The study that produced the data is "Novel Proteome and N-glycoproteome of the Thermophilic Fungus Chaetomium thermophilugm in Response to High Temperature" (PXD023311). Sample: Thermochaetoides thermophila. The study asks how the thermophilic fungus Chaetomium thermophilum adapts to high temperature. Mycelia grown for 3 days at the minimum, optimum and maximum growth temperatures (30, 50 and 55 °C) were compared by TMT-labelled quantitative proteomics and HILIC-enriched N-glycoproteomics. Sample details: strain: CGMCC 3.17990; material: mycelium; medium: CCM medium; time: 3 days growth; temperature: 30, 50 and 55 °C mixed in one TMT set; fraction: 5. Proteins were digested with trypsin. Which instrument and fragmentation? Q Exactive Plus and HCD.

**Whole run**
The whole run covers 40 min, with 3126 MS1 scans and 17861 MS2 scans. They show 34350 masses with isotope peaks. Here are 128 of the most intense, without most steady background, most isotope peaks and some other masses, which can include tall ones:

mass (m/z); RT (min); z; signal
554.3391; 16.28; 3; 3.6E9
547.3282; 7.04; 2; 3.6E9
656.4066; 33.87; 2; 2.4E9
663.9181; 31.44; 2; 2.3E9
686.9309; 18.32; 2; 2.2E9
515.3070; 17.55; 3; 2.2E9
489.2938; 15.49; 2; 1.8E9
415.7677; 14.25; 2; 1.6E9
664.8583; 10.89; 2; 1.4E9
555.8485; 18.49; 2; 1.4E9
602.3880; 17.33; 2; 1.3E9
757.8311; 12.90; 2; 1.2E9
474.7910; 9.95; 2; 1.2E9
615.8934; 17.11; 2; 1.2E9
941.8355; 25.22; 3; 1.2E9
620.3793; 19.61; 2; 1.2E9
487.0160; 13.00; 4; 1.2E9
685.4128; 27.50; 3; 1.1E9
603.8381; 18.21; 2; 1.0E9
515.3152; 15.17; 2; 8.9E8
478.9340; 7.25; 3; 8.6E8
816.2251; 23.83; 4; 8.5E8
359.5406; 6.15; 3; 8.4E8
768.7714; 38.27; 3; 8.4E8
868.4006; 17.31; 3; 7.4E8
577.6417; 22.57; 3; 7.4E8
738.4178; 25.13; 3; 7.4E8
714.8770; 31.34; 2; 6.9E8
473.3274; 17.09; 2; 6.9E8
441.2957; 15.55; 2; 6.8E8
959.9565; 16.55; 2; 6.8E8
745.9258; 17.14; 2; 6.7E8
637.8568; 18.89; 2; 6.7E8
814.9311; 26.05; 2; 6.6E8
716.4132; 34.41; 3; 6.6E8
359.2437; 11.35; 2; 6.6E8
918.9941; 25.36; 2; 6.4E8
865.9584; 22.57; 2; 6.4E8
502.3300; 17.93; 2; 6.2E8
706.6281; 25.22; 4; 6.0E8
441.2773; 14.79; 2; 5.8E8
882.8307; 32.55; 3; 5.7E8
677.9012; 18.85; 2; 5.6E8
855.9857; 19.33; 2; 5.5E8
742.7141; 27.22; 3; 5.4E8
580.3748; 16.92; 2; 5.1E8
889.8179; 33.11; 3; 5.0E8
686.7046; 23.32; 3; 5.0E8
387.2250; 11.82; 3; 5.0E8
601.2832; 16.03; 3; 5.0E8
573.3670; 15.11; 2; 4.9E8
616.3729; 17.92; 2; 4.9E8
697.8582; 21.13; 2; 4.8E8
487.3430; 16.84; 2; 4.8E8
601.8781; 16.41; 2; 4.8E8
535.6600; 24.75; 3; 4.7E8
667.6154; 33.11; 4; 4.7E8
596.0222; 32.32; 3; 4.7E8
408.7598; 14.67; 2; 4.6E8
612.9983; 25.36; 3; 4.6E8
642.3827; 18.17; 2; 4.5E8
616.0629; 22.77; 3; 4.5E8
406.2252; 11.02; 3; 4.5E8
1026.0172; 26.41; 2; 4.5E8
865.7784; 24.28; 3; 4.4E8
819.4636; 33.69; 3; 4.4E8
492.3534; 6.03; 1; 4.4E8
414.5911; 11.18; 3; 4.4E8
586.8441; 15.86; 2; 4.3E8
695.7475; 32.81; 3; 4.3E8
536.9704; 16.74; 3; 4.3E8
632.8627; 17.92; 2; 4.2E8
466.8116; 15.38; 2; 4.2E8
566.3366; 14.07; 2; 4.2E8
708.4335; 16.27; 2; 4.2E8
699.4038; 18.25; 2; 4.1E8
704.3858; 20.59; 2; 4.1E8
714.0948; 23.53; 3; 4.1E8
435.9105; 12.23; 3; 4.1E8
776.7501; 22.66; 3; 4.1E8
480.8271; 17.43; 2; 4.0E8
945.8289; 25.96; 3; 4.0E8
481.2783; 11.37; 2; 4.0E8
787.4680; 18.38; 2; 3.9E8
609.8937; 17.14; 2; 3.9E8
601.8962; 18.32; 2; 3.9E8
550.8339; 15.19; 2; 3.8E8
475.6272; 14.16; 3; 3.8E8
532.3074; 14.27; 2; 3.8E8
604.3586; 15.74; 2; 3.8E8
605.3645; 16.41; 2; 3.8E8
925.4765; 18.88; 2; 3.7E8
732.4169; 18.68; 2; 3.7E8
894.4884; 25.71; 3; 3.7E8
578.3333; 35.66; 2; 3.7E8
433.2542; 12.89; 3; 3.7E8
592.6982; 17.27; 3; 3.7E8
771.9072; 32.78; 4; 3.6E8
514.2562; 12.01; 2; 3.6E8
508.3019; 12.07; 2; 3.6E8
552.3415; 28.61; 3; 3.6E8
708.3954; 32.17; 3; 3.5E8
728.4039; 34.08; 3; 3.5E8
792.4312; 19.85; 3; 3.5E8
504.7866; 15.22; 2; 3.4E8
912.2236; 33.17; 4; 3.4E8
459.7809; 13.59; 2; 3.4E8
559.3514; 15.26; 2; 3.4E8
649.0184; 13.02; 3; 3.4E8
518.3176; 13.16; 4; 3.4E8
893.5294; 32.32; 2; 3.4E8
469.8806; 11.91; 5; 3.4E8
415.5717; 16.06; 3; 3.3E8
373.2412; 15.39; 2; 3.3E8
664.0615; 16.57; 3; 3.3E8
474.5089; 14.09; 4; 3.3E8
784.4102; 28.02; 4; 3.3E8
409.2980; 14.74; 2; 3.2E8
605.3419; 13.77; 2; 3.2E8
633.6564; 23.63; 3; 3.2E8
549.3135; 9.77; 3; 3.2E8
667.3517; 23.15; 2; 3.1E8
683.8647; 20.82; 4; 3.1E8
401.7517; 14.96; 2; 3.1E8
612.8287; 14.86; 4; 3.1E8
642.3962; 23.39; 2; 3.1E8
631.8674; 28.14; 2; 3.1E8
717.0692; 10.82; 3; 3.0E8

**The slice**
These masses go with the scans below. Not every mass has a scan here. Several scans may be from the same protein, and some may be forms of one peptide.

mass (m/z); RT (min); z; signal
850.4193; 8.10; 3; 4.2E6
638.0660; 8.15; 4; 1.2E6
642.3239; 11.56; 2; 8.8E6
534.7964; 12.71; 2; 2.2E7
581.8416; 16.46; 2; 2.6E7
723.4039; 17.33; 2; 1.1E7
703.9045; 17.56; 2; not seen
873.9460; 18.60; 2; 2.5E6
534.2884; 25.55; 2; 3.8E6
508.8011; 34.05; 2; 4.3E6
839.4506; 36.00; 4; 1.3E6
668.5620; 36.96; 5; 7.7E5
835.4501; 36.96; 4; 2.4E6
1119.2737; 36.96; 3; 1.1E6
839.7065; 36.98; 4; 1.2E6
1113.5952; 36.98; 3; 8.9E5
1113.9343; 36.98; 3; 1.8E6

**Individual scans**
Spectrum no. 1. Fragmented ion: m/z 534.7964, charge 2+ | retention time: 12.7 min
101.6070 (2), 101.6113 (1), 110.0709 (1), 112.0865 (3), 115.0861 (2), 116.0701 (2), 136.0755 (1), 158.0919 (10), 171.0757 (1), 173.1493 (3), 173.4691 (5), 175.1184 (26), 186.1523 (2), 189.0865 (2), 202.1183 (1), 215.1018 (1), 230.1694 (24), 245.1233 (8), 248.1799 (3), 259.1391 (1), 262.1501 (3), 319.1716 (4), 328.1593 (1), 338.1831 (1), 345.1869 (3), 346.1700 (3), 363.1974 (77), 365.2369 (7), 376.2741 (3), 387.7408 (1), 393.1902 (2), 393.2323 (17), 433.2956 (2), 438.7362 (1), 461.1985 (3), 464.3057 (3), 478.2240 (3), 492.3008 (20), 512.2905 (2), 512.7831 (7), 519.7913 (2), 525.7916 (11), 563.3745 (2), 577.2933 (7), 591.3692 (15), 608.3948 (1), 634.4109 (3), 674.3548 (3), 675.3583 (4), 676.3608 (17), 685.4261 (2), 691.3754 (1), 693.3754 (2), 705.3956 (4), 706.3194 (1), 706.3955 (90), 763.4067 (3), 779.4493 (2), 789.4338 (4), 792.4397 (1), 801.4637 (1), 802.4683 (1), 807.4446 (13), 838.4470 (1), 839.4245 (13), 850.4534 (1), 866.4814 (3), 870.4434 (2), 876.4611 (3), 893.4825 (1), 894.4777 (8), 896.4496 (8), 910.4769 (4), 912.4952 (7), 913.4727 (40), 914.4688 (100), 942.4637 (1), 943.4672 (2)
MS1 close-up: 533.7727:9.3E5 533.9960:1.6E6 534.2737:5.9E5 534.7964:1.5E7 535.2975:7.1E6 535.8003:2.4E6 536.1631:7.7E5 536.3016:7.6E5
Ranked matches:
#1 [+229.1629]-YVVDTSR (near certain)
Source protein: alcohol dehydrogenase (CTHT_0004620, G0RXX4, Chaetomium thermophilum)
Interpreted peaks: 112.0865: immonium R-NH3, 136.0755: immonium Y, 158.0919: y1-NH3, 171.0757: internal-TS-H2O, 175.1184: y1, 189.0865: internal-TS, 215.1018: internal-VD, 230.1694: intact tag, 245.1233: y2-NH3, 262.1501: y2, 345.1869: y3-H2O, 346.1700: y3-NH3, 363.1974: y3, 365.2369: a1, 393.2323: b1, 461.1985: y4-NH3, 464.3057: a2, 478.2240: y4, 492.3008: b2, 525.7916: prec-H2O 2+, 563.3745: a3, 577.2933: y5, 591.3692: b3, 676.3608: y6, 706.3955: b4, 779.4493: a5, 789.4338: b5-H2O, 807.4446: b5, 866.4814: a6, 876.4611: b6-H2O, 894.4777: b6

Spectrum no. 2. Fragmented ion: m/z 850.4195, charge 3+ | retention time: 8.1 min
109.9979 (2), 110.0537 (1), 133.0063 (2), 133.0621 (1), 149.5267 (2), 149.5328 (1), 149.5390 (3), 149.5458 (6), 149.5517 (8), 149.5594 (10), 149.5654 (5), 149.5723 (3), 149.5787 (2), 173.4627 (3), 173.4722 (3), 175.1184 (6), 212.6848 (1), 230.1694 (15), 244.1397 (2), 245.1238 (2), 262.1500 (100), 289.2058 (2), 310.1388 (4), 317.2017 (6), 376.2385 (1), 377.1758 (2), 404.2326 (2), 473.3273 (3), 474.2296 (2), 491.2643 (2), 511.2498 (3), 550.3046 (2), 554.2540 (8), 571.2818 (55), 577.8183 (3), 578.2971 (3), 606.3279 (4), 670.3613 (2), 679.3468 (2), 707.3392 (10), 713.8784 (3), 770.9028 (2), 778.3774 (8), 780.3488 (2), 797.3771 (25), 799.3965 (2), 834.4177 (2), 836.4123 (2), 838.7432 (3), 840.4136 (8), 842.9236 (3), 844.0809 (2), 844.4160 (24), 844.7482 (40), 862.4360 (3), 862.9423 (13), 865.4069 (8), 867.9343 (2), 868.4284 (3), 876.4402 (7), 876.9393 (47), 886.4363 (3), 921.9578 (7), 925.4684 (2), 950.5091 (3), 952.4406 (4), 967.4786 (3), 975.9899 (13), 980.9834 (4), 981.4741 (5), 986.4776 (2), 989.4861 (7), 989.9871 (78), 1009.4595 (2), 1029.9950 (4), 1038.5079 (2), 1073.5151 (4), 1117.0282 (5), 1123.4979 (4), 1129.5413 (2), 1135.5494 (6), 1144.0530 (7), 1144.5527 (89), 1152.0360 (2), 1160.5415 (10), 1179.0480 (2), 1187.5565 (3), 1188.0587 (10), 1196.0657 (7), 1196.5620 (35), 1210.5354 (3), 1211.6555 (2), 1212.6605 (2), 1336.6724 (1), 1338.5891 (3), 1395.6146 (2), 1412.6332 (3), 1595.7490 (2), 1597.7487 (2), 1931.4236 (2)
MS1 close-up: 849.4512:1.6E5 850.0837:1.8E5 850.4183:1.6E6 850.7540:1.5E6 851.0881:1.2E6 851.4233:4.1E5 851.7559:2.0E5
Ranked matches:
#1 [+229.1629]-SSSSEASSGNSQGK[+229.1629]PEPPDSR (near certain)
Source protein: Lon protease homolog, mitochondrial (PIM1, G0S8D7, Chaetomium thermophilum)
Interpreted peaks: 175.1184: y1, 230.1694: intact tag, 244.1397: y2-H2O, 245.1238: y2-NH3, 262.1500: y2, 289.2058: a1, 310.1388: internal-PPD, 317.2017: b1, 376.2385: a2, 377.1758: y3, 404.2326: b2, 474.2296: y4, 491.2643: b3, 550.3046: a4, 554.2540: y5-NH3, 571.2818: y5, 577.8183: y8 2+, 578.2971: b4, 606.3279: y9 2+, 670.3613: y10 2+, 679.3468: a5, 707.3392: b5, 713.8784: y11 2+, 770.9028: y12 2+, 778.3774: b6, 780.3488: y7-NH3, 797.3771: y7, 834.4177: y14-NH3 2+, 842.9236: y14 2+, 844.4160: prec-H2O 3+, 844.7482: prec-NH3 3+, 865.4069: b7, 867.9343: b14-H2O 2+, 868.4284: b14-NH3 2+, 876.9393: b14 2+, 886.4363: y15 2+, 921.9578: y16 2+, 925.4684: b15 2+, 952.4406: b8, 980.9834: b16-H2O 2+, 981.4741: b16-NH3 2+, 986.4776: y17 2+, 989.9871: b16 2+, 1009.4595: b9, 1029.9950: y18 2+, 1038.5079: b17 2+, 1073.5151: y19 2+, 1117.0282: y20 2+, 1123.4979: b10, 1135.5494: b19-H2O 2+, 1144.5527: b19 2+, 1188.0587: b20 2+, 1210.5354: b11, 1211.6555: y9, 1212.6605: y9 isotope, 1338.5891: b12, 1395.6146: b13

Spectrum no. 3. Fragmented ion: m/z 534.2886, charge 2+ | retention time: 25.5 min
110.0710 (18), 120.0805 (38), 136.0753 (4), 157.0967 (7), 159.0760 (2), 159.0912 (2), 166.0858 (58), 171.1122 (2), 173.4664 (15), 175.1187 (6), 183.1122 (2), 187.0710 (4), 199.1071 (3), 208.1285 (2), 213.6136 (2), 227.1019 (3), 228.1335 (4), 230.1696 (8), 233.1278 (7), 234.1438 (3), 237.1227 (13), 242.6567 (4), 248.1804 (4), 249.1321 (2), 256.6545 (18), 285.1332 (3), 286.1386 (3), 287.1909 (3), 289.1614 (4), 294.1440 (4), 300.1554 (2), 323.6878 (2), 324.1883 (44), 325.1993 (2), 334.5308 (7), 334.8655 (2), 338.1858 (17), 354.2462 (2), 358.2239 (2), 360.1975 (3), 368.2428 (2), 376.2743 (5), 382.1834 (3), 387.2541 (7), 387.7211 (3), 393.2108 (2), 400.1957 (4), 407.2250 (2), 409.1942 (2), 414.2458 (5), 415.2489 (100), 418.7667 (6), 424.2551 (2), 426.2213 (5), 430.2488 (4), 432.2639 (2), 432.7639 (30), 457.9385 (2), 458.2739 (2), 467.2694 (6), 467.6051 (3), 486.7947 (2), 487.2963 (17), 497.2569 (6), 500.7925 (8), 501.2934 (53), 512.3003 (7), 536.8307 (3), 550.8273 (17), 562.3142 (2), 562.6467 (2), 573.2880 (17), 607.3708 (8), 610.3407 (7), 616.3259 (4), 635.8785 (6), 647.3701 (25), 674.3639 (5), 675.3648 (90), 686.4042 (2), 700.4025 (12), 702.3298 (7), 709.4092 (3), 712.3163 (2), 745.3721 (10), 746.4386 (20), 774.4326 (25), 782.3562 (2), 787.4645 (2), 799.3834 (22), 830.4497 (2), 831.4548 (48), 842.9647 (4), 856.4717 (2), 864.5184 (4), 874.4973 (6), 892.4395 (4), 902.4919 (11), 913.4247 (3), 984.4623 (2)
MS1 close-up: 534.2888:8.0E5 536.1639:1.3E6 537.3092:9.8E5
Ranked matches:
#1 [+229.1629]-GQPYVGAF (near certain)
Source protein: Lon protease homolog, mitochondrial (PIM1, G0S8D7, Chaetomium thermophilum)
Interpreted peaks: 120.0805: immonium F, 136.0753: immonium Y, 157.0967: internal-VG, 166.0858: y1, 228.1335: internal-VGA, 230.1696: intact tag, 237.1227: y2, 287.1909: b1, 294.1440: y3, 387.2541: a2, 393.2108: y4, 415.2489: b2, 512.3003: b3, 647.3701: a4, 675.3648: b4, 746.4386: a5, 774.4326: b5, 831.4548: b6, 874.4973: a7, 902.4919: b7

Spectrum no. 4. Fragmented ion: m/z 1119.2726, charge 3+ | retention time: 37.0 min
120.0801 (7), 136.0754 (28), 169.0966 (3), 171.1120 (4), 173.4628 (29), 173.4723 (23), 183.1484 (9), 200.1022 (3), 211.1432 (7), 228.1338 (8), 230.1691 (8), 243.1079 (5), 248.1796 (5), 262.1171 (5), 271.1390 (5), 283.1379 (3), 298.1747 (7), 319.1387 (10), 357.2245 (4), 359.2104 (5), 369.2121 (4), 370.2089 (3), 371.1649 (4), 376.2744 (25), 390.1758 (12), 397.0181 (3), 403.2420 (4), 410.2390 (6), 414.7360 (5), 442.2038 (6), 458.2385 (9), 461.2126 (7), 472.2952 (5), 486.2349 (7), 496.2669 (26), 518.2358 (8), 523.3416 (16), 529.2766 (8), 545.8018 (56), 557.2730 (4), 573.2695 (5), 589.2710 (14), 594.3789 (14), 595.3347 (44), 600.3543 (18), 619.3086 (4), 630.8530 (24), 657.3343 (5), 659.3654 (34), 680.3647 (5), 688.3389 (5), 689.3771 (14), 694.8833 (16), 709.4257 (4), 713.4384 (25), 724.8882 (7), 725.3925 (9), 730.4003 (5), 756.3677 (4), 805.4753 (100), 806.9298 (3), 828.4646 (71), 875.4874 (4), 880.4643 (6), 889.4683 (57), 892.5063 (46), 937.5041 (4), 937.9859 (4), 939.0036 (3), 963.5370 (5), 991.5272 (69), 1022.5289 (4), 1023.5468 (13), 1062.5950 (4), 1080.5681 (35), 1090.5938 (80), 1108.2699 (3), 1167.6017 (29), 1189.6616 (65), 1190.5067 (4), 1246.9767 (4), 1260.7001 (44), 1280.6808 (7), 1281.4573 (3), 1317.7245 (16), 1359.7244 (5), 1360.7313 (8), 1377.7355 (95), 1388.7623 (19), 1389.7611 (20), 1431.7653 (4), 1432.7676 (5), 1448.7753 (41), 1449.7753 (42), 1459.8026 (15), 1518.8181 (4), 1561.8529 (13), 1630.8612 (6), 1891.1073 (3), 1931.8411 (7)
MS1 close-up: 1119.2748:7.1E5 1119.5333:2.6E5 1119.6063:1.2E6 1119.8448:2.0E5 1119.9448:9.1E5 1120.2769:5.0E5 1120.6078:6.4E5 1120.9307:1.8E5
Ranked matches:
#1 [+229.1629]-ELGAIDYVVAGAAGNFIAP[+15.9949]LSGMSPNAFK[+229.1629] picked at isotope +1 (very likely)
Source protein: 2,4-dienoyl-CoA reductase [(3E)-enoyl-CoA-producing] (CTHT_0030520, G0S3T0, Chaetomium thermophilum)
Interpreted peaks: 120.0801: immonium F, 136.0754: immonium Y, 171.1120: internal-LG, 200.1022: internal-AGA, 228.1338: internal-VAG, 230.1691: intact tag, 243.1079: internal-AGN, 262.1171: internal-NF, 271.1390: internal-AGAA, 283.1379: internal-PNA, 298.1747: internal-IAP[+15.9949], 319.1387: internal-GNF, 359.2104: b1, 376.2744: y1, 390.1758: internal-AGNF, 403.2420: y5 2+, 472.2952: b2, 523.3416: y2, 594.3789: y3, 600.3543: b4, 713.4384: b5, 805.4753: y5, 828.4646: b6, 875.4874: y6-NH3, 892.5063: y6, 963.5370: a7, 991.5272: b7, 1023.5468: y7, 1062.5950: a8, 1080.5681: y8, 1090.5938: b8, 1167.6017: y9, 1189.6616: b9, 1260.7001: b10, 1280.6808: y10, 1317.7245: b11, 1388.7623: b12, 1389.7611: b12 isotope, 1459.8026: b13, 1630.8612: b15

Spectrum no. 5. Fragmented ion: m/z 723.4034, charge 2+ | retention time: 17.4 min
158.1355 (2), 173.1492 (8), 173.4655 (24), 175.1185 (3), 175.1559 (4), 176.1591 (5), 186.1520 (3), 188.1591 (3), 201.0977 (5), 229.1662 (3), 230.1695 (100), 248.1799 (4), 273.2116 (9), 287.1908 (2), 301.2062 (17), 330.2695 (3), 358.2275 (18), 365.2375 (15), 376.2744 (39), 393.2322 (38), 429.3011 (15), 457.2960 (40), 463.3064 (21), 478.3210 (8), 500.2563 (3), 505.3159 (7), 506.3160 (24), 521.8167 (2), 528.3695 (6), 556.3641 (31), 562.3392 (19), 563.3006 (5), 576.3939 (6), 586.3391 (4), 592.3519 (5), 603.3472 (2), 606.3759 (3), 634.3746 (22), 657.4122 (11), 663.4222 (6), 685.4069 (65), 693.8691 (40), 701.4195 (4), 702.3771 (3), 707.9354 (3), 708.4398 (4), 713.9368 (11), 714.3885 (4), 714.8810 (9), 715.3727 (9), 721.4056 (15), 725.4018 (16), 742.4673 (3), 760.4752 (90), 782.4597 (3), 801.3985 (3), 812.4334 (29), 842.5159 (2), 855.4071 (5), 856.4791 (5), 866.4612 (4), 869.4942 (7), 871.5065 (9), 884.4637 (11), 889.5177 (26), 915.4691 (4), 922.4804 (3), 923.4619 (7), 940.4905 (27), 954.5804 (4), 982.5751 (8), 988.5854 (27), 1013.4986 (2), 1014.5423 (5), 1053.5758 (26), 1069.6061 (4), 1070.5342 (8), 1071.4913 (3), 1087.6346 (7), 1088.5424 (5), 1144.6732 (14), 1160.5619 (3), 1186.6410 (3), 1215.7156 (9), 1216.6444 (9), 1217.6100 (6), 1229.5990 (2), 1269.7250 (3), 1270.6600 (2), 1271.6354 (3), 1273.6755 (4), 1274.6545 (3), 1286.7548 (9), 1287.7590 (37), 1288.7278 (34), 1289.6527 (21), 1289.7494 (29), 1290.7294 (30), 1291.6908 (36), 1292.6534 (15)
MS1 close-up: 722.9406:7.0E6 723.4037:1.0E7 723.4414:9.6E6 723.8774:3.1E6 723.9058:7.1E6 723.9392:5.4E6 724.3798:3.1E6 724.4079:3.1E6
Ranked matches:
#1 [+229.1629]-YIQSYGEK[+229.1629] (near certain)
Source protein: Phosphopantothenate-cysteine ligase-like protein (CTHT_0012610, G0S176, Chaetomium thermophilum)
Interpreted peaks: 230.1695: intact tag, 365.2375: a1, 376.2744: y1, 393.2322: b1, 478.3210: a2, 505.3159: y2, 506.3160: b2, 562.3392: y3, 606.3759: a3, 634.3746: b3, 721.4056: b4, 725.4018: y4, 812.4334: y5, 856.4791: a5, 866.4612: b5-H2O, 884.4637: b5, 922.4804: y6-H2O, 923.4619: y6-NH3, 940.4905: y6, 1053.5758: y7, 1070.5342: b7
Another precursor seems to contribute: [+229.1629]-AGVVEPSISK[+229.1629], charge 2, m/z 722.94; its peaks: 358.2275: b2, 457.2960: b3, 463.3064: y2, 556.3641: b4, 576.3939: y3, 663.4222: y4, 685.4069: b5, 760.4752: y5, 782.4597: b6, 869.4942: b7, 889.5177: y6, 982.5751: b8, 988.5854: y7, 1069.6061: b9, 1144.6732: y9

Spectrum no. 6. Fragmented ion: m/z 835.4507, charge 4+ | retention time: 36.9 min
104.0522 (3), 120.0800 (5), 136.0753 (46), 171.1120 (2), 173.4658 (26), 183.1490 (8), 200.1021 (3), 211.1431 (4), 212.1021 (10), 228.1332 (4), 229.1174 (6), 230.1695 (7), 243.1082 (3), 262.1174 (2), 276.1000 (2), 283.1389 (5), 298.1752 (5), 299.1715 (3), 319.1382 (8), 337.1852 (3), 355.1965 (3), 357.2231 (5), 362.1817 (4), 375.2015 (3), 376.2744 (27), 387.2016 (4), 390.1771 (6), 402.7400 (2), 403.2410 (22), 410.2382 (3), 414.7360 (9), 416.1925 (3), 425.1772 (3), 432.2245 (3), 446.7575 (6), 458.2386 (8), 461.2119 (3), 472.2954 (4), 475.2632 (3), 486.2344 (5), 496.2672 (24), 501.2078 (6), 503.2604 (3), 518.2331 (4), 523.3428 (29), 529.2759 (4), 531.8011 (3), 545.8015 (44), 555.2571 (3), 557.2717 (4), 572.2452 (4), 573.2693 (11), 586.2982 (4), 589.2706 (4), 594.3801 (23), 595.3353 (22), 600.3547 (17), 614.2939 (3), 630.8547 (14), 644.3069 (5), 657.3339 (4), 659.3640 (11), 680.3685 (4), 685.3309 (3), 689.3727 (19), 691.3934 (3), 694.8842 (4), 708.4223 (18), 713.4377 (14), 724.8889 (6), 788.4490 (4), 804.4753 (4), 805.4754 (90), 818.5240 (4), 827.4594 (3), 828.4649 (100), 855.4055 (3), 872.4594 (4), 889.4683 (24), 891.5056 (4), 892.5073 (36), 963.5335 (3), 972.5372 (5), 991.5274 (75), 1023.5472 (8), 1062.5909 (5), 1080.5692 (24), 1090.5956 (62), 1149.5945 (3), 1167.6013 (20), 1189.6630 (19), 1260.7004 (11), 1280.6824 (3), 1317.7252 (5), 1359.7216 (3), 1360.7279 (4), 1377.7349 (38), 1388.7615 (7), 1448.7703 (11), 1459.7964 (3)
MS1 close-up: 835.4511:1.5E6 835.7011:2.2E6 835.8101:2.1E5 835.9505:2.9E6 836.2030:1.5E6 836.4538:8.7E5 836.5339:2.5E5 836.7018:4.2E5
Ranked matches:
#1 [+229.1629]-ELGAIDYVVAGAAGNFIAPLSGMSPNAFK[+229.1629] (near certain)
Source protein: 2,4-dienoyl-CoA reductase [(3E)-enoyl-CoA-producing] (CTHT_0030520, G0S3T0, Chaetomium thermophilum)
Interpreted peaks: 104.0522: immonium M, 120.0800: immonium F, 136.0753: immonium Y, 171.1120: internal-LG, 183.1490: internal-PL-CO, 200.1021: internal-AGA, 211.1431: internal-PL, 212.1021: internal-PN, 228.1332: internal-VAG, 229.1174: internal-ID, 230.1695: intact tag, 243.1082: internal-AGN, 262.1174: internal-NF, 276.1000: internal-SGM, 283.1389: internal-PNA, 298.1752: internal-PLS, 299.1715: internal-VAGA, 319.1382: internal-GNF, 355.1965: internal-PLSG, 375.2015: internal-NFI, 376.2744: y1, 390.1771: internal-AGNF, 403.2410: y5 2+, 432.2245: internal-GNFI, 446.7575: y6 2+, 472.2954: b2, 486.2344: internal-PLSGM, 523.3428: y2, 573.2693: internal-PLSGMS, 594.3801: y3, 600.3547: b4, 680.3685: y11-H2O 2+, 689.3727: y11 2+, 691.3934: y4-NH3, 708.4223: y4, 713.4377: b5, 724.8889: y12 2+, 788.4490: y5-NH3, 805.4754: y5, 828.4649: b6, 892.5073: y6, 963.5335: a7, 991.5274: b7, 1023.5472: y7, 1080.5692: y8, 1090.5956: b8, 1149.5945: y9-H2O, 1167.6013: y9, 1189.6630: b9, 1260.7004: b10, 1280.6824: y10, 1317.7252: b11, 1359.7216: y11-H2O, 1360.7279: y11-H2O isotope, 1377.7349: y11, 1388.7615: b12, 1448.7703: y12, 1459.7964: b13

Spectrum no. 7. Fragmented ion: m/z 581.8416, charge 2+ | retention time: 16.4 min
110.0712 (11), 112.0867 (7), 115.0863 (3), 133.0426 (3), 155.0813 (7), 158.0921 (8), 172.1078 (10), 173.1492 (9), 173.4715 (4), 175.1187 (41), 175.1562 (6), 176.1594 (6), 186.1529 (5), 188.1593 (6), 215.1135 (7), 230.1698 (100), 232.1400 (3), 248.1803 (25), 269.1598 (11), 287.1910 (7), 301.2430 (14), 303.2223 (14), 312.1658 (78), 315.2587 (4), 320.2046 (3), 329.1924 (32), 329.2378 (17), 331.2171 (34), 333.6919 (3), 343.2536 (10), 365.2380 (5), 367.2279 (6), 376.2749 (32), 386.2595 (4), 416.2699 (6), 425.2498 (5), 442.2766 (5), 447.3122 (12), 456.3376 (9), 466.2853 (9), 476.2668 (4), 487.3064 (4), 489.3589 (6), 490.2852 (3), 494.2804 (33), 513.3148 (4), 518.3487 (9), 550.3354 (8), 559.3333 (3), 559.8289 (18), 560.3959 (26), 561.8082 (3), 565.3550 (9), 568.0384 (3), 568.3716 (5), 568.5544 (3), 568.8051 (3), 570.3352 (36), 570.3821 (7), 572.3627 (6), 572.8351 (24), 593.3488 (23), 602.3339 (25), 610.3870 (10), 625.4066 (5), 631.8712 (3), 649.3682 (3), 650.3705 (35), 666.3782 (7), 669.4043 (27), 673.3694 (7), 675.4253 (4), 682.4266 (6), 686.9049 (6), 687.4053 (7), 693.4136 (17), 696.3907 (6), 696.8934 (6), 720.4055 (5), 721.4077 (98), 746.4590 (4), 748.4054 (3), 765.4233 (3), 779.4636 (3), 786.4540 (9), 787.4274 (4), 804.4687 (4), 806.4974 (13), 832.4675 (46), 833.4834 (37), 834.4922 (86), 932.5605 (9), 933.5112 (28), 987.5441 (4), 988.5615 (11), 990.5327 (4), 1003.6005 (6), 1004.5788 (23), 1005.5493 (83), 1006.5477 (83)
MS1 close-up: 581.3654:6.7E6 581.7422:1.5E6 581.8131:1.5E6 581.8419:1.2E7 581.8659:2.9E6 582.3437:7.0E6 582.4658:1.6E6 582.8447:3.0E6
Ranked matches:
#1 [+229.1629]-TYVGALPGR (near certain)
Source protein: Lon protease homolog, mitochondrial (PIM1, G0S8D7, Chaetomium thermophilum)
Interpreted peaks: 112.0867: immonium R-NH3, 155.0813: internal-PG, 158.0921: y1-NH3, 175.1187: y1, 215.1135: y2-NH3, 230.1698: intact tag, 232.1400: y2, 303.2223: a1, 312.1658: y3-NH3, 329.1924: y3, 331.2171: b1, 425.2498: y4-NH3, 442.2766: y4, 466.2853: a2, 476.2668: b2-H2O, 494.2804: b2, 513.3148: y5, 565.3550: a3, 570.3352: y6, 572.8351: prec-H2O 2+, 593.3488: b3, 650.3705: b4, 669.4043: y7, 693.4136: a5, 721.4077: b5, 806.4974: a6, 832.4675: y8, 834.4922: b6, 988.5615: b8

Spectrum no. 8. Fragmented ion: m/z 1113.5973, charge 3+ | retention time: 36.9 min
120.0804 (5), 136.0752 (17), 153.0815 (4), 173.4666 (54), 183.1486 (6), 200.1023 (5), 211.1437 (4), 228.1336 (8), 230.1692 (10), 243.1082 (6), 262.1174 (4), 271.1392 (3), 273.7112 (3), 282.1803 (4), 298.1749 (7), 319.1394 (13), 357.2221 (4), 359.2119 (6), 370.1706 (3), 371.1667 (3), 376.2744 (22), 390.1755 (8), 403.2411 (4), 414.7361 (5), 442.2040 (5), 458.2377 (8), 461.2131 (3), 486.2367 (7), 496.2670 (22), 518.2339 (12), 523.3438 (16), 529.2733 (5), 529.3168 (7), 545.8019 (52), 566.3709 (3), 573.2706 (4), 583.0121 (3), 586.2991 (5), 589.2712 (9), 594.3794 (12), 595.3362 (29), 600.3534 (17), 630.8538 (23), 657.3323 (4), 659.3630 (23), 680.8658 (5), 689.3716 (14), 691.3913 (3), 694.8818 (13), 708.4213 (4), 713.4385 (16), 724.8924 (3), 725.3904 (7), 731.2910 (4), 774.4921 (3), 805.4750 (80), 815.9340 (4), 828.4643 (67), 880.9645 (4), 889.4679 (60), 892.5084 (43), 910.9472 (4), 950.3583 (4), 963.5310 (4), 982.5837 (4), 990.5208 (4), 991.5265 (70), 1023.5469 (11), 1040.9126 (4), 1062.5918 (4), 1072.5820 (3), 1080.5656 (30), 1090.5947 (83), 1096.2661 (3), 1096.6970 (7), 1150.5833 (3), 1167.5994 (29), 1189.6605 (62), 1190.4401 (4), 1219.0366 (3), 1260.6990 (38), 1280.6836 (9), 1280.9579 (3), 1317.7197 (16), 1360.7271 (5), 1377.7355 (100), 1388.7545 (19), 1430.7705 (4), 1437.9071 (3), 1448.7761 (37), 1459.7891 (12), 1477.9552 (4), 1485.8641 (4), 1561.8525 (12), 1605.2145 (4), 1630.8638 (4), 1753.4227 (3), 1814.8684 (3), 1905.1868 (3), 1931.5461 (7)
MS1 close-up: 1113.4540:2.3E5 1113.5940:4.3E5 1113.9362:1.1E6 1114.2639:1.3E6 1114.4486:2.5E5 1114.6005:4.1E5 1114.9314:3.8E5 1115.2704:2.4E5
The same neutral mass as scan 6, in a different charge state and at about the same time. Recurring here: that scan's y7, y8, y9, y10, y11, y11 2+, y12 and y12 2+.
Ranked matches:
#1 [+229.1629]-ELGAIDYVVAGAAGNFIAPLSGMSPNAFK[+229.1629] (near certain)
Source protein: 2,4-dienoyl-CoA reductase [(3E)-enoyl-CoA-producing] (CTHT_0030520, G0S3T0, Chaetomium thermophilum)
Interpreted peaks: 120.0804: immonium F, 136.0752: immonium Y, 183.1486: internal-PL-CO, 200.1023: internal-AGA, 211.1437: internal-PL, 228.1336: internal-VAG, 230.1692: intact tag, 243.1082: internal-AGN, 262.1174: internal-NF, 271.1392: internal-AGAA, 282.1803: internal-IAP, 298.1749: internal-PLS, 319.1394: internal-GNF, 359.2119: b1, 370.1706: internal-SPNA, 376.2744: y1, 390.1755: internal-AGNF, 403.2411: y5 2+, 486.2367: internal-PLSGM, 523.3438: y2, 529.3168: b3, 573.2706: internal-PLSGMS, 594.3794: y3, 600.3534: b4, 689.3716: y11 2+, 691.3913: y4-NH3, 708.4213: y4, 713.4385: b5, 724.8924: y12 2+, 805.4750: y5, 828.4643: b6, 892.5084: y6, 963.5310: a7, 991.5265: b7, 1023.5469: y7, 1072.5820: b8-H2O, 1080.5656: y8, 1090.5947: b8, 1150.5833: y9-NH3, 1167.5994: y9, 1189.6605: b9, 1260.6990: b10, 1280.6836: y10, 1317.7197: b11, 1377.7355: y11, 1388.7545: b12, 1430.7705: y12-H2O, 1448.7761: y12, 1459.7891: b13, 1561.8525: y13, 1630.8638: b15

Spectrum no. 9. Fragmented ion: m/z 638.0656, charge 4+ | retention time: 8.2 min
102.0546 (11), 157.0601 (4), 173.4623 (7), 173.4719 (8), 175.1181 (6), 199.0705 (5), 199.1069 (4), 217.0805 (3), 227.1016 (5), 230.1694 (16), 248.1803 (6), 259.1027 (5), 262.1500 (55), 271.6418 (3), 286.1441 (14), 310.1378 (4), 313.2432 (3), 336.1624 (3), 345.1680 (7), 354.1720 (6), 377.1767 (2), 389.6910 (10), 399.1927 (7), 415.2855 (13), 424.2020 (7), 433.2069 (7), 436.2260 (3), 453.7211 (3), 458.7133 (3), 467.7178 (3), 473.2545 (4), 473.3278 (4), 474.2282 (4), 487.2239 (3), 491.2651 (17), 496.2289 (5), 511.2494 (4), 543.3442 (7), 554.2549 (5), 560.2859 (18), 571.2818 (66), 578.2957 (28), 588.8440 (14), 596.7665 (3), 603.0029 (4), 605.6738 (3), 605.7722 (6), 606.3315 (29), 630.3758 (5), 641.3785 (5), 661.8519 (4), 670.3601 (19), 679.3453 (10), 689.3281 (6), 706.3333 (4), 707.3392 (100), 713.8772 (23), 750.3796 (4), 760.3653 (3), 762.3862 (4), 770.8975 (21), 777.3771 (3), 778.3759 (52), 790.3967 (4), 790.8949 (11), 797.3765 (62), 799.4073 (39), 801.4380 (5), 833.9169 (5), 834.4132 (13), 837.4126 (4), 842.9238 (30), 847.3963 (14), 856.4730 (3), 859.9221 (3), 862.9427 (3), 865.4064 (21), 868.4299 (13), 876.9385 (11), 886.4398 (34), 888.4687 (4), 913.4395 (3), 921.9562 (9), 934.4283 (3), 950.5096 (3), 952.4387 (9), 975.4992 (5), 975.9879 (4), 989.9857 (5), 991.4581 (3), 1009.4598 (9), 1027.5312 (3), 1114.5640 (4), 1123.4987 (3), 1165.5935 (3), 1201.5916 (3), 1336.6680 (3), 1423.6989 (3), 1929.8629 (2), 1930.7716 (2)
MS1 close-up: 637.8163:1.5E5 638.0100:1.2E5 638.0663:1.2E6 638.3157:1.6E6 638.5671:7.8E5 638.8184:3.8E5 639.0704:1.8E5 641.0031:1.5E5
Same neutral mass as scan 2, in a different charge state and at about the same time. Recurring here: that scan's y7, y9 2+, y10 2+, y11 2+, y12 2+, y14 2+, y15 2+ and y16 2+.
Ranked matches:
#1 [+229.1629]-SSSSEASSGNSQGK[+229.1629]PEPPDSR (near certain)
Source protein: Lon protease homolog, mitochondrial (PIM1, G0S8D7, Chaetomium thermophilum)
Interpreted peaks: 102.0546: immonium E, 175.1181: y1, 199.0705: internal-SE-H2O, 199.1069: internal-PE-CO, 217.0805: internal-SE, 227.1016: internal-PE, 230.1694: intact tag, 259.1027: internal-SGN, 262.1500: y2, 286.1441: y5 2+, 310.1378: internal-PPD, 377.1767: y3, 399.1927: y7 2+, 415.2855: internal-GK[+229.1629], 473.2545: b3-H2O, 474.2282: y4, 491.2651: b3, 543.3442: internal-QGK[+229.1629], 554.2549: y5-NH3, 560.2859: b4-H2O, 571.2818: y5, 578.2957: b4, 606.3315: y9 2+, 630.3758: internal-SQGK[+229.1629], 641.3785: internal-GK[+229.1629]PE, 661.8519: y10-NH3 2+, 670.3601: y10 2+, 679.3453: a5, 689.3281: b5-H2O, 707.3392: b5, 713.8772: y11 2+, 750.3796: a6, 760.3653: b6-H2O, 762.3862: y12-NH3 2+, 770.8975: y12 2+, 778.3759: b6, 790.3967: y13-H2O 2+, 790.8949: y13-NH3 2+, 797.3765: y7, 799.4073: y13 2+, 833.9169: y14-H2O 2+, 834.4132: y14-NH3 2+, 837.4126: a7, 842.9238: y14 2+, 847.3963: b7-H2O, 865.4064: b7, 868.4299: b14-NH3 2+, 876.9385: b14 2+, 886.4398: y15 2+, 913.4395: y16-NH3 2+, 921.9562: y16 2+, 934.4283: b8-H2O, 952.4387: b8, 989.9857: b16 2+, 991.4581: b9-H2O, 1009.4598: b9, 1123.4987: b10

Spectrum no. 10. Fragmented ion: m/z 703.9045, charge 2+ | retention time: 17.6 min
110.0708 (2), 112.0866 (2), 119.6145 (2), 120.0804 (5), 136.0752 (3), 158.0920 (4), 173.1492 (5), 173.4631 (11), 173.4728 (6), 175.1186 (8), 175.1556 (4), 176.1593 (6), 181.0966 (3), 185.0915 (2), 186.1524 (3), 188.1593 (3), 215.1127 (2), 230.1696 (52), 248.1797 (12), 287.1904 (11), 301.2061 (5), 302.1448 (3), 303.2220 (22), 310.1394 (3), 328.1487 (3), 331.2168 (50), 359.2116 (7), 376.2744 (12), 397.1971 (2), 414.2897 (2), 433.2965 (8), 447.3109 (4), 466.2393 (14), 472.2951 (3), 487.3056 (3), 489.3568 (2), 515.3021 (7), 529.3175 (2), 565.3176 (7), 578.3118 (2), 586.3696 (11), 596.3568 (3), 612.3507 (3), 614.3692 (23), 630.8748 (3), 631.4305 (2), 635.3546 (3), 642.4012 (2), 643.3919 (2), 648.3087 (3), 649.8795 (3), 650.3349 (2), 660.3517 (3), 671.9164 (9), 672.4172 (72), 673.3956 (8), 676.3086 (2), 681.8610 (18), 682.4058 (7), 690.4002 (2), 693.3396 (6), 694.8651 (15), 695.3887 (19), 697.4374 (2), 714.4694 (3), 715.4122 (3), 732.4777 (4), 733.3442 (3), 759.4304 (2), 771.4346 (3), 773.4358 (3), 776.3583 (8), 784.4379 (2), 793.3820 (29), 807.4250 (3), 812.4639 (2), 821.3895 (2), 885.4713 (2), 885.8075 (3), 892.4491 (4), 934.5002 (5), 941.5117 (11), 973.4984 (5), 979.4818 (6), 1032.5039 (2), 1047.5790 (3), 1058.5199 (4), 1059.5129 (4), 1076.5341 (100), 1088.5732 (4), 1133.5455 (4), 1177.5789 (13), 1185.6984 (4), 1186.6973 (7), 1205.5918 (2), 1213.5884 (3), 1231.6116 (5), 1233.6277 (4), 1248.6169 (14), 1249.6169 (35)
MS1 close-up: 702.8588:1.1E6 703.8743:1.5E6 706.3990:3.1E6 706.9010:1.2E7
Ranked matches:
#1 [+229.1629]-ELGIESDGK[+229.1629] picked at isotope +1 (likely)
Source protein: Lon protease homolog, mitochondrial (PIM1, G0S8D7, Chaetomium thermophilum), if the peptide is right
Interpreted peaks: 230.1696: intact tag, 331.2168: a1, 359.2116: b1, 376.2744: y1, 433.2965: y2, 472.2951: b2, 529.3175: b3, 635.3546: y4, 642.4012: b4, 771.4346: b5, 934.5002: y7, 973.4984: b7, 1047.5790: y8

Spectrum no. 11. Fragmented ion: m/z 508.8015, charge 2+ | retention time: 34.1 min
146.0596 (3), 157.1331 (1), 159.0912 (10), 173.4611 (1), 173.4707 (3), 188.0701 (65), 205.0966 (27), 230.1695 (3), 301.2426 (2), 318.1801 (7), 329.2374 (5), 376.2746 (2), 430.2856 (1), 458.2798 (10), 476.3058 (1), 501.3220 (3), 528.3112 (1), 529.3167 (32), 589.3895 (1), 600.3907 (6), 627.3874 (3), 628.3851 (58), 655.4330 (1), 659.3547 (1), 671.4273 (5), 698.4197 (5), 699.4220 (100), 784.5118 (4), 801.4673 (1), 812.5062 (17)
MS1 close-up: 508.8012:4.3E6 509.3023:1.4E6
Ranked matches:
#1 [+229.1629]-VEAVALW (near certain)
Source protein: Uncharacterized protein (CTHT_0032730, G0S596, Chaetomium thermophilum)
Interpreted peaks: 159.0912: immonium W, 205.0966: y1, 230.1695: intact tag, 301.2426: a1, 318.1801: y2, 329.2374: b1, 430.2856: a2, 458.2798: b2, 501.3220: a3, 529.3167: b3, 600.3907: a4, 628.3851: b4, 671.4273: a5, 699.4220: b5, 784.5118: a6, 812.5062: b6

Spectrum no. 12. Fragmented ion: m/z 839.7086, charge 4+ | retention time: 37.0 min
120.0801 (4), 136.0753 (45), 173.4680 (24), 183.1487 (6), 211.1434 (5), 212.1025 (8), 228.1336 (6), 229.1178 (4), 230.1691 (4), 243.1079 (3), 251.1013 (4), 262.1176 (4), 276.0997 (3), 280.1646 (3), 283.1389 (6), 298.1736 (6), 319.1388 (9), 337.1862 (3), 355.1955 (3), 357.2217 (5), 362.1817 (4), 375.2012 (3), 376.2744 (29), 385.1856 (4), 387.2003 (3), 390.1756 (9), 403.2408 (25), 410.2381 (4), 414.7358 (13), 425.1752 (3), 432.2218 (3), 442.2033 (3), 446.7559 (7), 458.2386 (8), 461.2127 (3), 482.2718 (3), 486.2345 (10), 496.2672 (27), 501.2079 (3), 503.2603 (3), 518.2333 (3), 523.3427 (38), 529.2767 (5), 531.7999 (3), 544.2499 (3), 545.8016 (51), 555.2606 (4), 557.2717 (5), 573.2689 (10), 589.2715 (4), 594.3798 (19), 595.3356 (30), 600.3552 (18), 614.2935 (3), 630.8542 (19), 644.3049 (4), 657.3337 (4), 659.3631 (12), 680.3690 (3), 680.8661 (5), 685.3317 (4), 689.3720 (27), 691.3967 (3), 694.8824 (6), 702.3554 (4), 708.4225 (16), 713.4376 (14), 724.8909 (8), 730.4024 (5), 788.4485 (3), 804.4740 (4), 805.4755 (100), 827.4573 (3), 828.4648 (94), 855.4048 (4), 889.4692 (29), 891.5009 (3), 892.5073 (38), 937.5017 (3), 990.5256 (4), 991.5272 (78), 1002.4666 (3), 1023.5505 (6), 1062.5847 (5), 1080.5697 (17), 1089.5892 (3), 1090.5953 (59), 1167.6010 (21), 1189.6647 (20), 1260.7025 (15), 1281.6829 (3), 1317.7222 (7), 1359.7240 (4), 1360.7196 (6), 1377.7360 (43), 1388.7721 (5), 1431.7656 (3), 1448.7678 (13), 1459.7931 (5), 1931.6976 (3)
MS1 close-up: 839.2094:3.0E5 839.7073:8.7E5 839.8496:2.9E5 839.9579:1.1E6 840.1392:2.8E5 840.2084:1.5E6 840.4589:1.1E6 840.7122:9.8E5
Ranked matches:
#1 [+229.1629]-ELGAIDYVVAGAAGNFIAP[+15.9949]LSGMSPNAFK[+229.1629] picked at isotope +1 (very likely)
Source protein: 2,4-dienoyl-CoA reductase [(3E)-enoyl-CoA-producing] (CTHT_0030520, G0S3T0, Chaetomium thermophilum)
Interpreted peaks: 120.0801: immonium F, 136.0753: immonium Y, 212.1025: internal-PN, 228.1336: internal-VAG, 229.1178: internal-ID, 230.1691: intact tag, 243.1079: internal-AGN, 262.1176: internal-NF, 276.0997: internal-SGM, 283.1389: internal-PNA, 298.1736: internal-IAP[+15.9949], 319.1388: internal-GNF, 375.2012: internal-NFI, 376.2744: y1, 390.1756: internal-AGNF, 403.2408: y5 2+, 432.2218: internal-GNFI, 446.7559: y6 2+, 523.3427: y2, 594.3798: y3, 600.3552: b4, 691.3967: y4-NH3, 708.4225: y4, 713.4376: b5, 788.4485: y5-NH3, 805.4755: y5, 828.4648: b6, 892.5073: y6, 991.5272: b7, 1023.5505: y7, 1080.5697: y8, 1090.5953: b8, 1167.6010: y9, 1189.6647: b9, 1260.7025: b10, 1317.7222: b11, 1459.7931: b13

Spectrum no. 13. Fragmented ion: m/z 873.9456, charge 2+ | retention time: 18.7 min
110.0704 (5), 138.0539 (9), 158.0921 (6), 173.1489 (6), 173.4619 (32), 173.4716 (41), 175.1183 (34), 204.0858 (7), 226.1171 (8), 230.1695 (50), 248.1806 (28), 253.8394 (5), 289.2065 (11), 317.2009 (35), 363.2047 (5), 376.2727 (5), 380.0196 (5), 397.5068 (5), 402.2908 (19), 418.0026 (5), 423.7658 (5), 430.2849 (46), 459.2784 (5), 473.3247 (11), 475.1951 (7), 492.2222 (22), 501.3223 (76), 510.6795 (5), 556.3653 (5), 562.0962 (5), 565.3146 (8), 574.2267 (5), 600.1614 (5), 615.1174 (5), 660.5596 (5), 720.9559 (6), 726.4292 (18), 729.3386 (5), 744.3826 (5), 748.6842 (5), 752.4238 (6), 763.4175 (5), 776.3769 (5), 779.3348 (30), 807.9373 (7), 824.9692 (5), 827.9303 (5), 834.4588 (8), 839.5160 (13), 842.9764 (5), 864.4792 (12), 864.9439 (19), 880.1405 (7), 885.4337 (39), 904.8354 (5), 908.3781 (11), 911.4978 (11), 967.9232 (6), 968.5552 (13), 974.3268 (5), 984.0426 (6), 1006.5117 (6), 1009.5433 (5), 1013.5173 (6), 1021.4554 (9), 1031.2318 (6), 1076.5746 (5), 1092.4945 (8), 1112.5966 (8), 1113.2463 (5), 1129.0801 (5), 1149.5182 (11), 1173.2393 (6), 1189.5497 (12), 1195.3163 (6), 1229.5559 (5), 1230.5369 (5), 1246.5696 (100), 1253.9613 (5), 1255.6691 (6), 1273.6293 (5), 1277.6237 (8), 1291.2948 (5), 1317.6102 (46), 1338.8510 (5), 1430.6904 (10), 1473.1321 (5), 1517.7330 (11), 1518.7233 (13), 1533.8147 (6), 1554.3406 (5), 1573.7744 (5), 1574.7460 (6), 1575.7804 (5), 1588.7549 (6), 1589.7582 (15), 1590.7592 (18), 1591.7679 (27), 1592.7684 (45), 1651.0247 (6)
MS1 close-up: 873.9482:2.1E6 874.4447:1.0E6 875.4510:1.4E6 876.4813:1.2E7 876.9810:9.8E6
Ranked matches:
#1 [+229.1629]-SIAPGAIEGTEGMER (near certain)
Source protein: 2,4-dienoyl-CoA reductase [(3E)-enoyl-CoA-producing] (CTHT_0030520, G0S3T0, Chaetomium thermophilum)
Interpreted peaks: 158.0921: y1-NH3, 175.1183: y1, 226.1171: internal-APG, 230.1695: intact tag, 289.2065: a1, 317.2009: b1, 402.2908: a2, 430.2849: b2, 473.3247: a3, 475.1951: y4-NH3, 492.2222: y4, 501.3223: b3, 726.4292: b6, 779.3348: y7, 839.5160: b7, 864.9439: prec-H2O 2+, 908.3781: y8, 968.5552: b8, 1021.4554: y9, 1092.4945: y10, 1149.5182: y11, 1246.5696: y12, 1255.6691: b11, 1317.6102: y13, 1430.6904: y14

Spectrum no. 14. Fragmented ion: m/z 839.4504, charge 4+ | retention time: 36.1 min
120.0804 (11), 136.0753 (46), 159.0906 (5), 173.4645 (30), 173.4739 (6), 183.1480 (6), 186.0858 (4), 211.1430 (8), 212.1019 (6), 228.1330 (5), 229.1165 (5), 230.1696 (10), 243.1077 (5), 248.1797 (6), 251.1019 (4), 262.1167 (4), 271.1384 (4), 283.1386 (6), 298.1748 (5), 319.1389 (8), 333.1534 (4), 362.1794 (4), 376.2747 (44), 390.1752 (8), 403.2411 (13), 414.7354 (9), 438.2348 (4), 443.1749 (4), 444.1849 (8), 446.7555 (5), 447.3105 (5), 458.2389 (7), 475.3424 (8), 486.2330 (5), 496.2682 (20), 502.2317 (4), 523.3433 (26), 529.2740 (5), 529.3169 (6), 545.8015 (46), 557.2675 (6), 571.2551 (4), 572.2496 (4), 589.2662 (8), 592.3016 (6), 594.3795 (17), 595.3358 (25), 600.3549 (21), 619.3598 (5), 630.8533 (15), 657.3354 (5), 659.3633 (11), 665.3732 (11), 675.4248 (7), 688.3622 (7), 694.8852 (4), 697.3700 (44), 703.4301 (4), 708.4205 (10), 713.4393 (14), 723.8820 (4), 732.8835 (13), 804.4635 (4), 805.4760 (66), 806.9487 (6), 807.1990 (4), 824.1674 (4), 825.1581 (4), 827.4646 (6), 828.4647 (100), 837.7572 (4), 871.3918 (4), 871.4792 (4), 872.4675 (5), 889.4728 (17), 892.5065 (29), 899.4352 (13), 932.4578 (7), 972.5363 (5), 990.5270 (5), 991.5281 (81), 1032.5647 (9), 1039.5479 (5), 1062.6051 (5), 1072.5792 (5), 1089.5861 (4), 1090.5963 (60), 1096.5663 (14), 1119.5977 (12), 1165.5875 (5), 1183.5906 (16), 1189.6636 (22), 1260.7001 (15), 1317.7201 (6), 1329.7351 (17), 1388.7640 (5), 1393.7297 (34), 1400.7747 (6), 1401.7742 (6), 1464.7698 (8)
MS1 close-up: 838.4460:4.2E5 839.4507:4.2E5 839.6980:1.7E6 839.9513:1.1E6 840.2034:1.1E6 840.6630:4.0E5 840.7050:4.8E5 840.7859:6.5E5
Compared with scan 6, this peptide measures about 16.00 Da heavier. Shared peaks include that scan's y1, y2, y3, y4, y5, y5 2+, y6 and y6 2+. Moved by the same mass, divided by the ion's charge: that scan's y7 to 1039.5479, y8 to 1096.5663, y9 to 1183.5906, y11 to 1393.7297, y11 2+ to 697.3700.
Ranked matches:
#1 [+229.1629]-ELGAIDYVVAGAAGNFIAPLSGM[+15.9949]SPNAFK[+229.1629] (near certain)
Source protein: 2,4-dienoyl-CoA reductase [(3E)-enoyl-CoA-producing] (CTHT_0030520, G0S3T0, Chaetomium thermophilum)
Interpreted peaks: 120.0804: immonium F, 136.0753: immonium Y, 183.1480: internal-PL-CO, 186.0858: internal-NA, 211.1430: internal-PL, 212.1019: internal-PN, 228.1330: internal-VAG, 229.1165: internal-ID, 230.1696: intact tag, 243.1077: internal-AGN, 262.1167: internal-NF, 271.1384: internal-AGAA, 283.1386: internal-PNA, 298.1748: internal-PLS, 319.1389: internal-GNF, 333.1534: internal-NAF, 376.2747: y1, 390.1752: internal-AGNF, 403.2411: y5 2+, 446.7555: y6 2+, 502.2317: internal-PLSGM[+15.9949], 523.3433: y2, 529.3169: b3, 589.2662: internal-PLSGM[+15.9949]S, 592.3016: y9 2+, 594.3795: y3, 600.3549: b4, 665.3732: y11-CH4SO 2+, 688.3622: y11-H2O 2+, 697.3700: y11 2+, 708.4205: y4, 713.4393: b5, 723.8820: y12-H2O 2+, 732.8835: y12 2+, 805.4760: y5, 828.4647: b6, 892.5065: y6, 991.5281: b7, 1032.5647: y8-CH4SO, 1039.5479: y7, 1062.6051: a8, 1072.5792: b8-H2O, 1090.5963: b8, 1096.5663: y8, 1119.5977: y9-CH4SO, 1165.5875: y9-H2O, 1183.5906: y9, 1189.6636: b9, 1260.7001: b10, 1317.7201: b11, 1329.7351: y11-CH4SO, 1388.7640: b12, 1393.7297: y11, 1400.7747: y12-CH4SO, 1401.7742: y12-CH4SO isotope, 1464.7698: y12

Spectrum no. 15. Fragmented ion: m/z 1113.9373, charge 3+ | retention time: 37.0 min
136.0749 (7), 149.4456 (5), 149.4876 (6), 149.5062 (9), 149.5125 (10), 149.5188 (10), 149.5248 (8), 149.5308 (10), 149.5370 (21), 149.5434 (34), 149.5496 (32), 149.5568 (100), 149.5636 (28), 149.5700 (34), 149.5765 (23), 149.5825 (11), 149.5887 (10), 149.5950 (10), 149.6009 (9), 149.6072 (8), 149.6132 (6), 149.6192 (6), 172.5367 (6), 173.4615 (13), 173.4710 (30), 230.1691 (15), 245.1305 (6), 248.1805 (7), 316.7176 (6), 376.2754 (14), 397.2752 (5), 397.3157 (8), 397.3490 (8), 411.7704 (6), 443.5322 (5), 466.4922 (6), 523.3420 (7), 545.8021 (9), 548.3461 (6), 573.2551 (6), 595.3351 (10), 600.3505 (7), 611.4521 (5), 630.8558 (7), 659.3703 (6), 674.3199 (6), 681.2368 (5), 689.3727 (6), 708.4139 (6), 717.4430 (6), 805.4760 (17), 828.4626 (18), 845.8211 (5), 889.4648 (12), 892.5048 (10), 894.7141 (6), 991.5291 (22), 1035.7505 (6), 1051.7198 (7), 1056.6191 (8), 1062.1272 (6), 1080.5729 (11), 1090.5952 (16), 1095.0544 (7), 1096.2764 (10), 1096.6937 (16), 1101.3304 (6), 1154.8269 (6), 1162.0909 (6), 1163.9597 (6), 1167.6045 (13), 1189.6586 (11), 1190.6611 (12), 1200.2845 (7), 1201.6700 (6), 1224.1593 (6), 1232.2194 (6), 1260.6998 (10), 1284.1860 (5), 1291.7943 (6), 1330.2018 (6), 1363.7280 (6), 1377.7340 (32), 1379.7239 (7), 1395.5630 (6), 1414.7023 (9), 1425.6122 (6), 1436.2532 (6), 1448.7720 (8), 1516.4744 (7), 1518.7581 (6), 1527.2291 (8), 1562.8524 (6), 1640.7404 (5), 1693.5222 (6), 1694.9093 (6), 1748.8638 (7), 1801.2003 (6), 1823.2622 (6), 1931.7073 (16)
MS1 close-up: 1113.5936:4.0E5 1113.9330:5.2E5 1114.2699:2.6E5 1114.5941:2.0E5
Ranked matches:
#1 [+229.1629]-ELGAIDYVVAGAAGNFIAPLSGMSPNAFK[+229.1629] picked at isotope +1 (near certain)
Source protein: 2,4-dienoyl-CoA reductase [(3E)-enoyl-CoA-producing] (CTHT_0030520, G0S3T0, Chaetomium thermophilum)
Interpreted peaks: 136.0749: immonium Y, 230.1691: intact tag, 376.2754: y1, 523.3420: y2, 600.3505: b4, 689.3727: y11 2+, 708.4139: y4, 805.4760: y5, 828.4626: b6, 892.5048: y6, 991.5291: b7, 1080.5729: y8, 1090.5952: b8, 1167.6045: y9, 1189.6586: b9, 1190.6611: b9 isotope, 1260.6998: b10, 1377.7340: y11, 1448.7720: y12

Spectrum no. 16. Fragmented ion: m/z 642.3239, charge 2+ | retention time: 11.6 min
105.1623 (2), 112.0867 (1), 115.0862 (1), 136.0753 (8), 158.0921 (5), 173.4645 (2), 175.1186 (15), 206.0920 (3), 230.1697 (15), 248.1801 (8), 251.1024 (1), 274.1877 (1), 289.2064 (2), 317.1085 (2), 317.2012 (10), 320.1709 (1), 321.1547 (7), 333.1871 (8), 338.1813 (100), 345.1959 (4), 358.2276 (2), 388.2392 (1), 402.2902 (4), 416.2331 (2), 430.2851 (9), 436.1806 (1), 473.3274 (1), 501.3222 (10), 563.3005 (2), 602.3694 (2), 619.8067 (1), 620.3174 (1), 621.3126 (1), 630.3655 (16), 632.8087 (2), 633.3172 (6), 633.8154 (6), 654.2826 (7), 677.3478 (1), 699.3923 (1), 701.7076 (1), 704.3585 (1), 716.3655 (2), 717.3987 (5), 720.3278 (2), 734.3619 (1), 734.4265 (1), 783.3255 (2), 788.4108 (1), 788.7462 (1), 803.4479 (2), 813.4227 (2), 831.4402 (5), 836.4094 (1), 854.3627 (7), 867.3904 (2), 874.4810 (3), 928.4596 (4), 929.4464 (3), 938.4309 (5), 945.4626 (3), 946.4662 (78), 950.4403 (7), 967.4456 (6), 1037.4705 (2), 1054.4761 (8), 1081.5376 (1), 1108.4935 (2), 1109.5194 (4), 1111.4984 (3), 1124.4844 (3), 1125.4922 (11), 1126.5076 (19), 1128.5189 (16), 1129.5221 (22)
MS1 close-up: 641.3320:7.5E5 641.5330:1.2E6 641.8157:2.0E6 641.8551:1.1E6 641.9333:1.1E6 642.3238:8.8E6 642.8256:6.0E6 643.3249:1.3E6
Ranked matches:
#1 [+229.1629]-SIAESNDYR (near certain)
Source protein: RRM domain-containing protein (CTHT_0062490, G0SE55, Chaetomium thermophilum)
Interpreted peaks: 112.0867: immonium R-NH3, 136.0753: immonium Y, 158.0921: y1-NH3, 175.1186: y1, 230.1697: intact tag, 289.2064: a1, 317.1085: internal-SND, 317.2012: b1, 320.1709: y2-H2O, 321.1547: y2-NH3, 338.1813: y2, 402.2902: a2, 430.2851: b2, 436.1806: y3-NH3, 473.3274: a3, 501.3222: b3, 602.3694: a4, 630.3655: b4, 633.3172: prec-H2O 2+, 633.8154: prec-NH3 2+, 654.2826: y5, 699.3923: b5-H2O, 717.3987: b5, 783.3255: y6, 803.4479: a6, 813.4227: b6-H2O, 831.4402: b6, 854.3627: y7, 928.4596: b7-H2O, 929.4464: b7-NH3, 946.4662: b7, 967.4456: y8, 1081.5376: a8, 1109.5194: b8
Another precursor seems to contribute: [+229.1629]-DAFGGGTDSAR, charge 2, m/z 641.81; its peaks: 333.1871: y3, 416.2331: b2, 563.3005: b3, 677.3478: b5, 720.3278: y8, 734.3619: b6, 867.3904: y9, 938.4309: y10, 950.4403: b8, 1037.4705: b9

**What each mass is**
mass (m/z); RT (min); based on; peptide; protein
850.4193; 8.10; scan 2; [+229.1629]-SSSSEASSGNSQGK[+229.1629]PEPPDSR; PIM1
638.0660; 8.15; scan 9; [+229.1629]-SSSSEASSGNSQGK[+229.1629]PEPPDSR; PIM1
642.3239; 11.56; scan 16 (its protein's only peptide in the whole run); [+229.1629]-SIAESNDYR; RRM domain-containing protein (G0SE55) (rests on one peptide)
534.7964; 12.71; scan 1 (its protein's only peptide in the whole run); [+229.1629]-YVVDTSR; alcohol dehydrogenase (G0RXX4) (rests on one peptide)
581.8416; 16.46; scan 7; [+229.1629]-TYVGALPGR; PIM1
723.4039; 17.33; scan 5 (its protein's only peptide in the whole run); [+229.1629]-YIQSYGEK[+229.1629]; Phosphopantothenate-cysteine ligase-like protein (G0S176) (rests on one peptide)
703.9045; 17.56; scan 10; [+229.1629]-ELGIESDGK[+229.1629] picked at isotope +1 (uncertain); PIM1, if the peptide is right
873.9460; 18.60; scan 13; [+229.1629]-SIAPGAIEGTEGMER; 2,4-dienoyl-CoA reductase [(3E)-enoyl-CoA-producing] (G0S3T0)
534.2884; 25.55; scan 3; [+229.1629]-GQPYVGAF; PIM1
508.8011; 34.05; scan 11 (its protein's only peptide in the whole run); [+229.1629]-VEAVALW; Uncharacterized protein (G0S596) (rests on one peptide)
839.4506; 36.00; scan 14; [+229.1629]-ELGAIDYVVAGAAGNFIAPLSGM[+15.9949]SPNAFK[+229.1629]; 2,4-dienoyl-CoA reductase [(3E)-enoyl-CoA-producing] (G0S3T0)
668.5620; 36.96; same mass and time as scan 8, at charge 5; [+229.1629]-ELGAIDYVVAGAAGNFIAPLSGMSPNAFK[+229.1629]; 2,4-dienoyl-CoA reductase [(3E)-enoyl-CoA-producing] (G0S3T0)
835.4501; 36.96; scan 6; [+229.1629]-ELGAIDYVVAGAAGNFIAPLSGMSPNAFK[+229.1629]; 2,4-dienoyl-CoA reductase [(3E)-enoyl-CoA-producing] (G0S3T0)
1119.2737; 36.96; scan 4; [+229.1629]-ELGAIDYVVAGAAGNFIAP[+15.9949]LSGMSPNAFK[+229.1629] picked at isotope +1; 2,4-dienoyl-CoA reductase [(3E)-enoyl-CoA-producing] (G0S3T0)
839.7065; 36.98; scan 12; [+229.1629]-ELGAIDYVVAGAAGNFIAP[+15.9949]LSGMSPNAFK[+229.1629] picked at isotope +1; 2,4-dienoyl-CoA reductase [(3E)-enoyl-CoA-producing] (G0S3T0)
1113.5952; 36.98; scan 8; [+229.1629]-ELGAIDYVVAGAAGNFIAPLSGMSPNAFK[+229.1629]; 2,4-dienoyl-CoA reductase [(3E)-enoyl-CoA-producing] (G0S3T0)
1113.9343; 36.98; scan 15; [+229.1629]-ELGAIDYVVAGAAGNFIAPLSGMSPNAFK[+229.1629] picked at isotope +1; 2,4-dienoyl-CoA reductase [(3E)-enoyl-CoA-producing] (G0S3T0)

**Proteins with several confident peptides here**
- Scans 2, 3, 7 and 9: 3 peptides of Lon protease homolog, mitochondrial (PIM1, G0S8D7, Chaetomium thermophilum). These scans cover residues 115-135, 218-225 and 647-655 of its 1143 residues. Scan 10 may belong here too.
- Scans 4, 6, 8, 12, 13, 14 and 15: 2 peptides of 2,4-dienoyl-CoA reductase [(3E)-enoyl-CoA-producing] (CTHT_0030520, G0S3T0, Chaetomium thermophilum). These scans cover residues 98-126 and 212-226 of its 320 residues.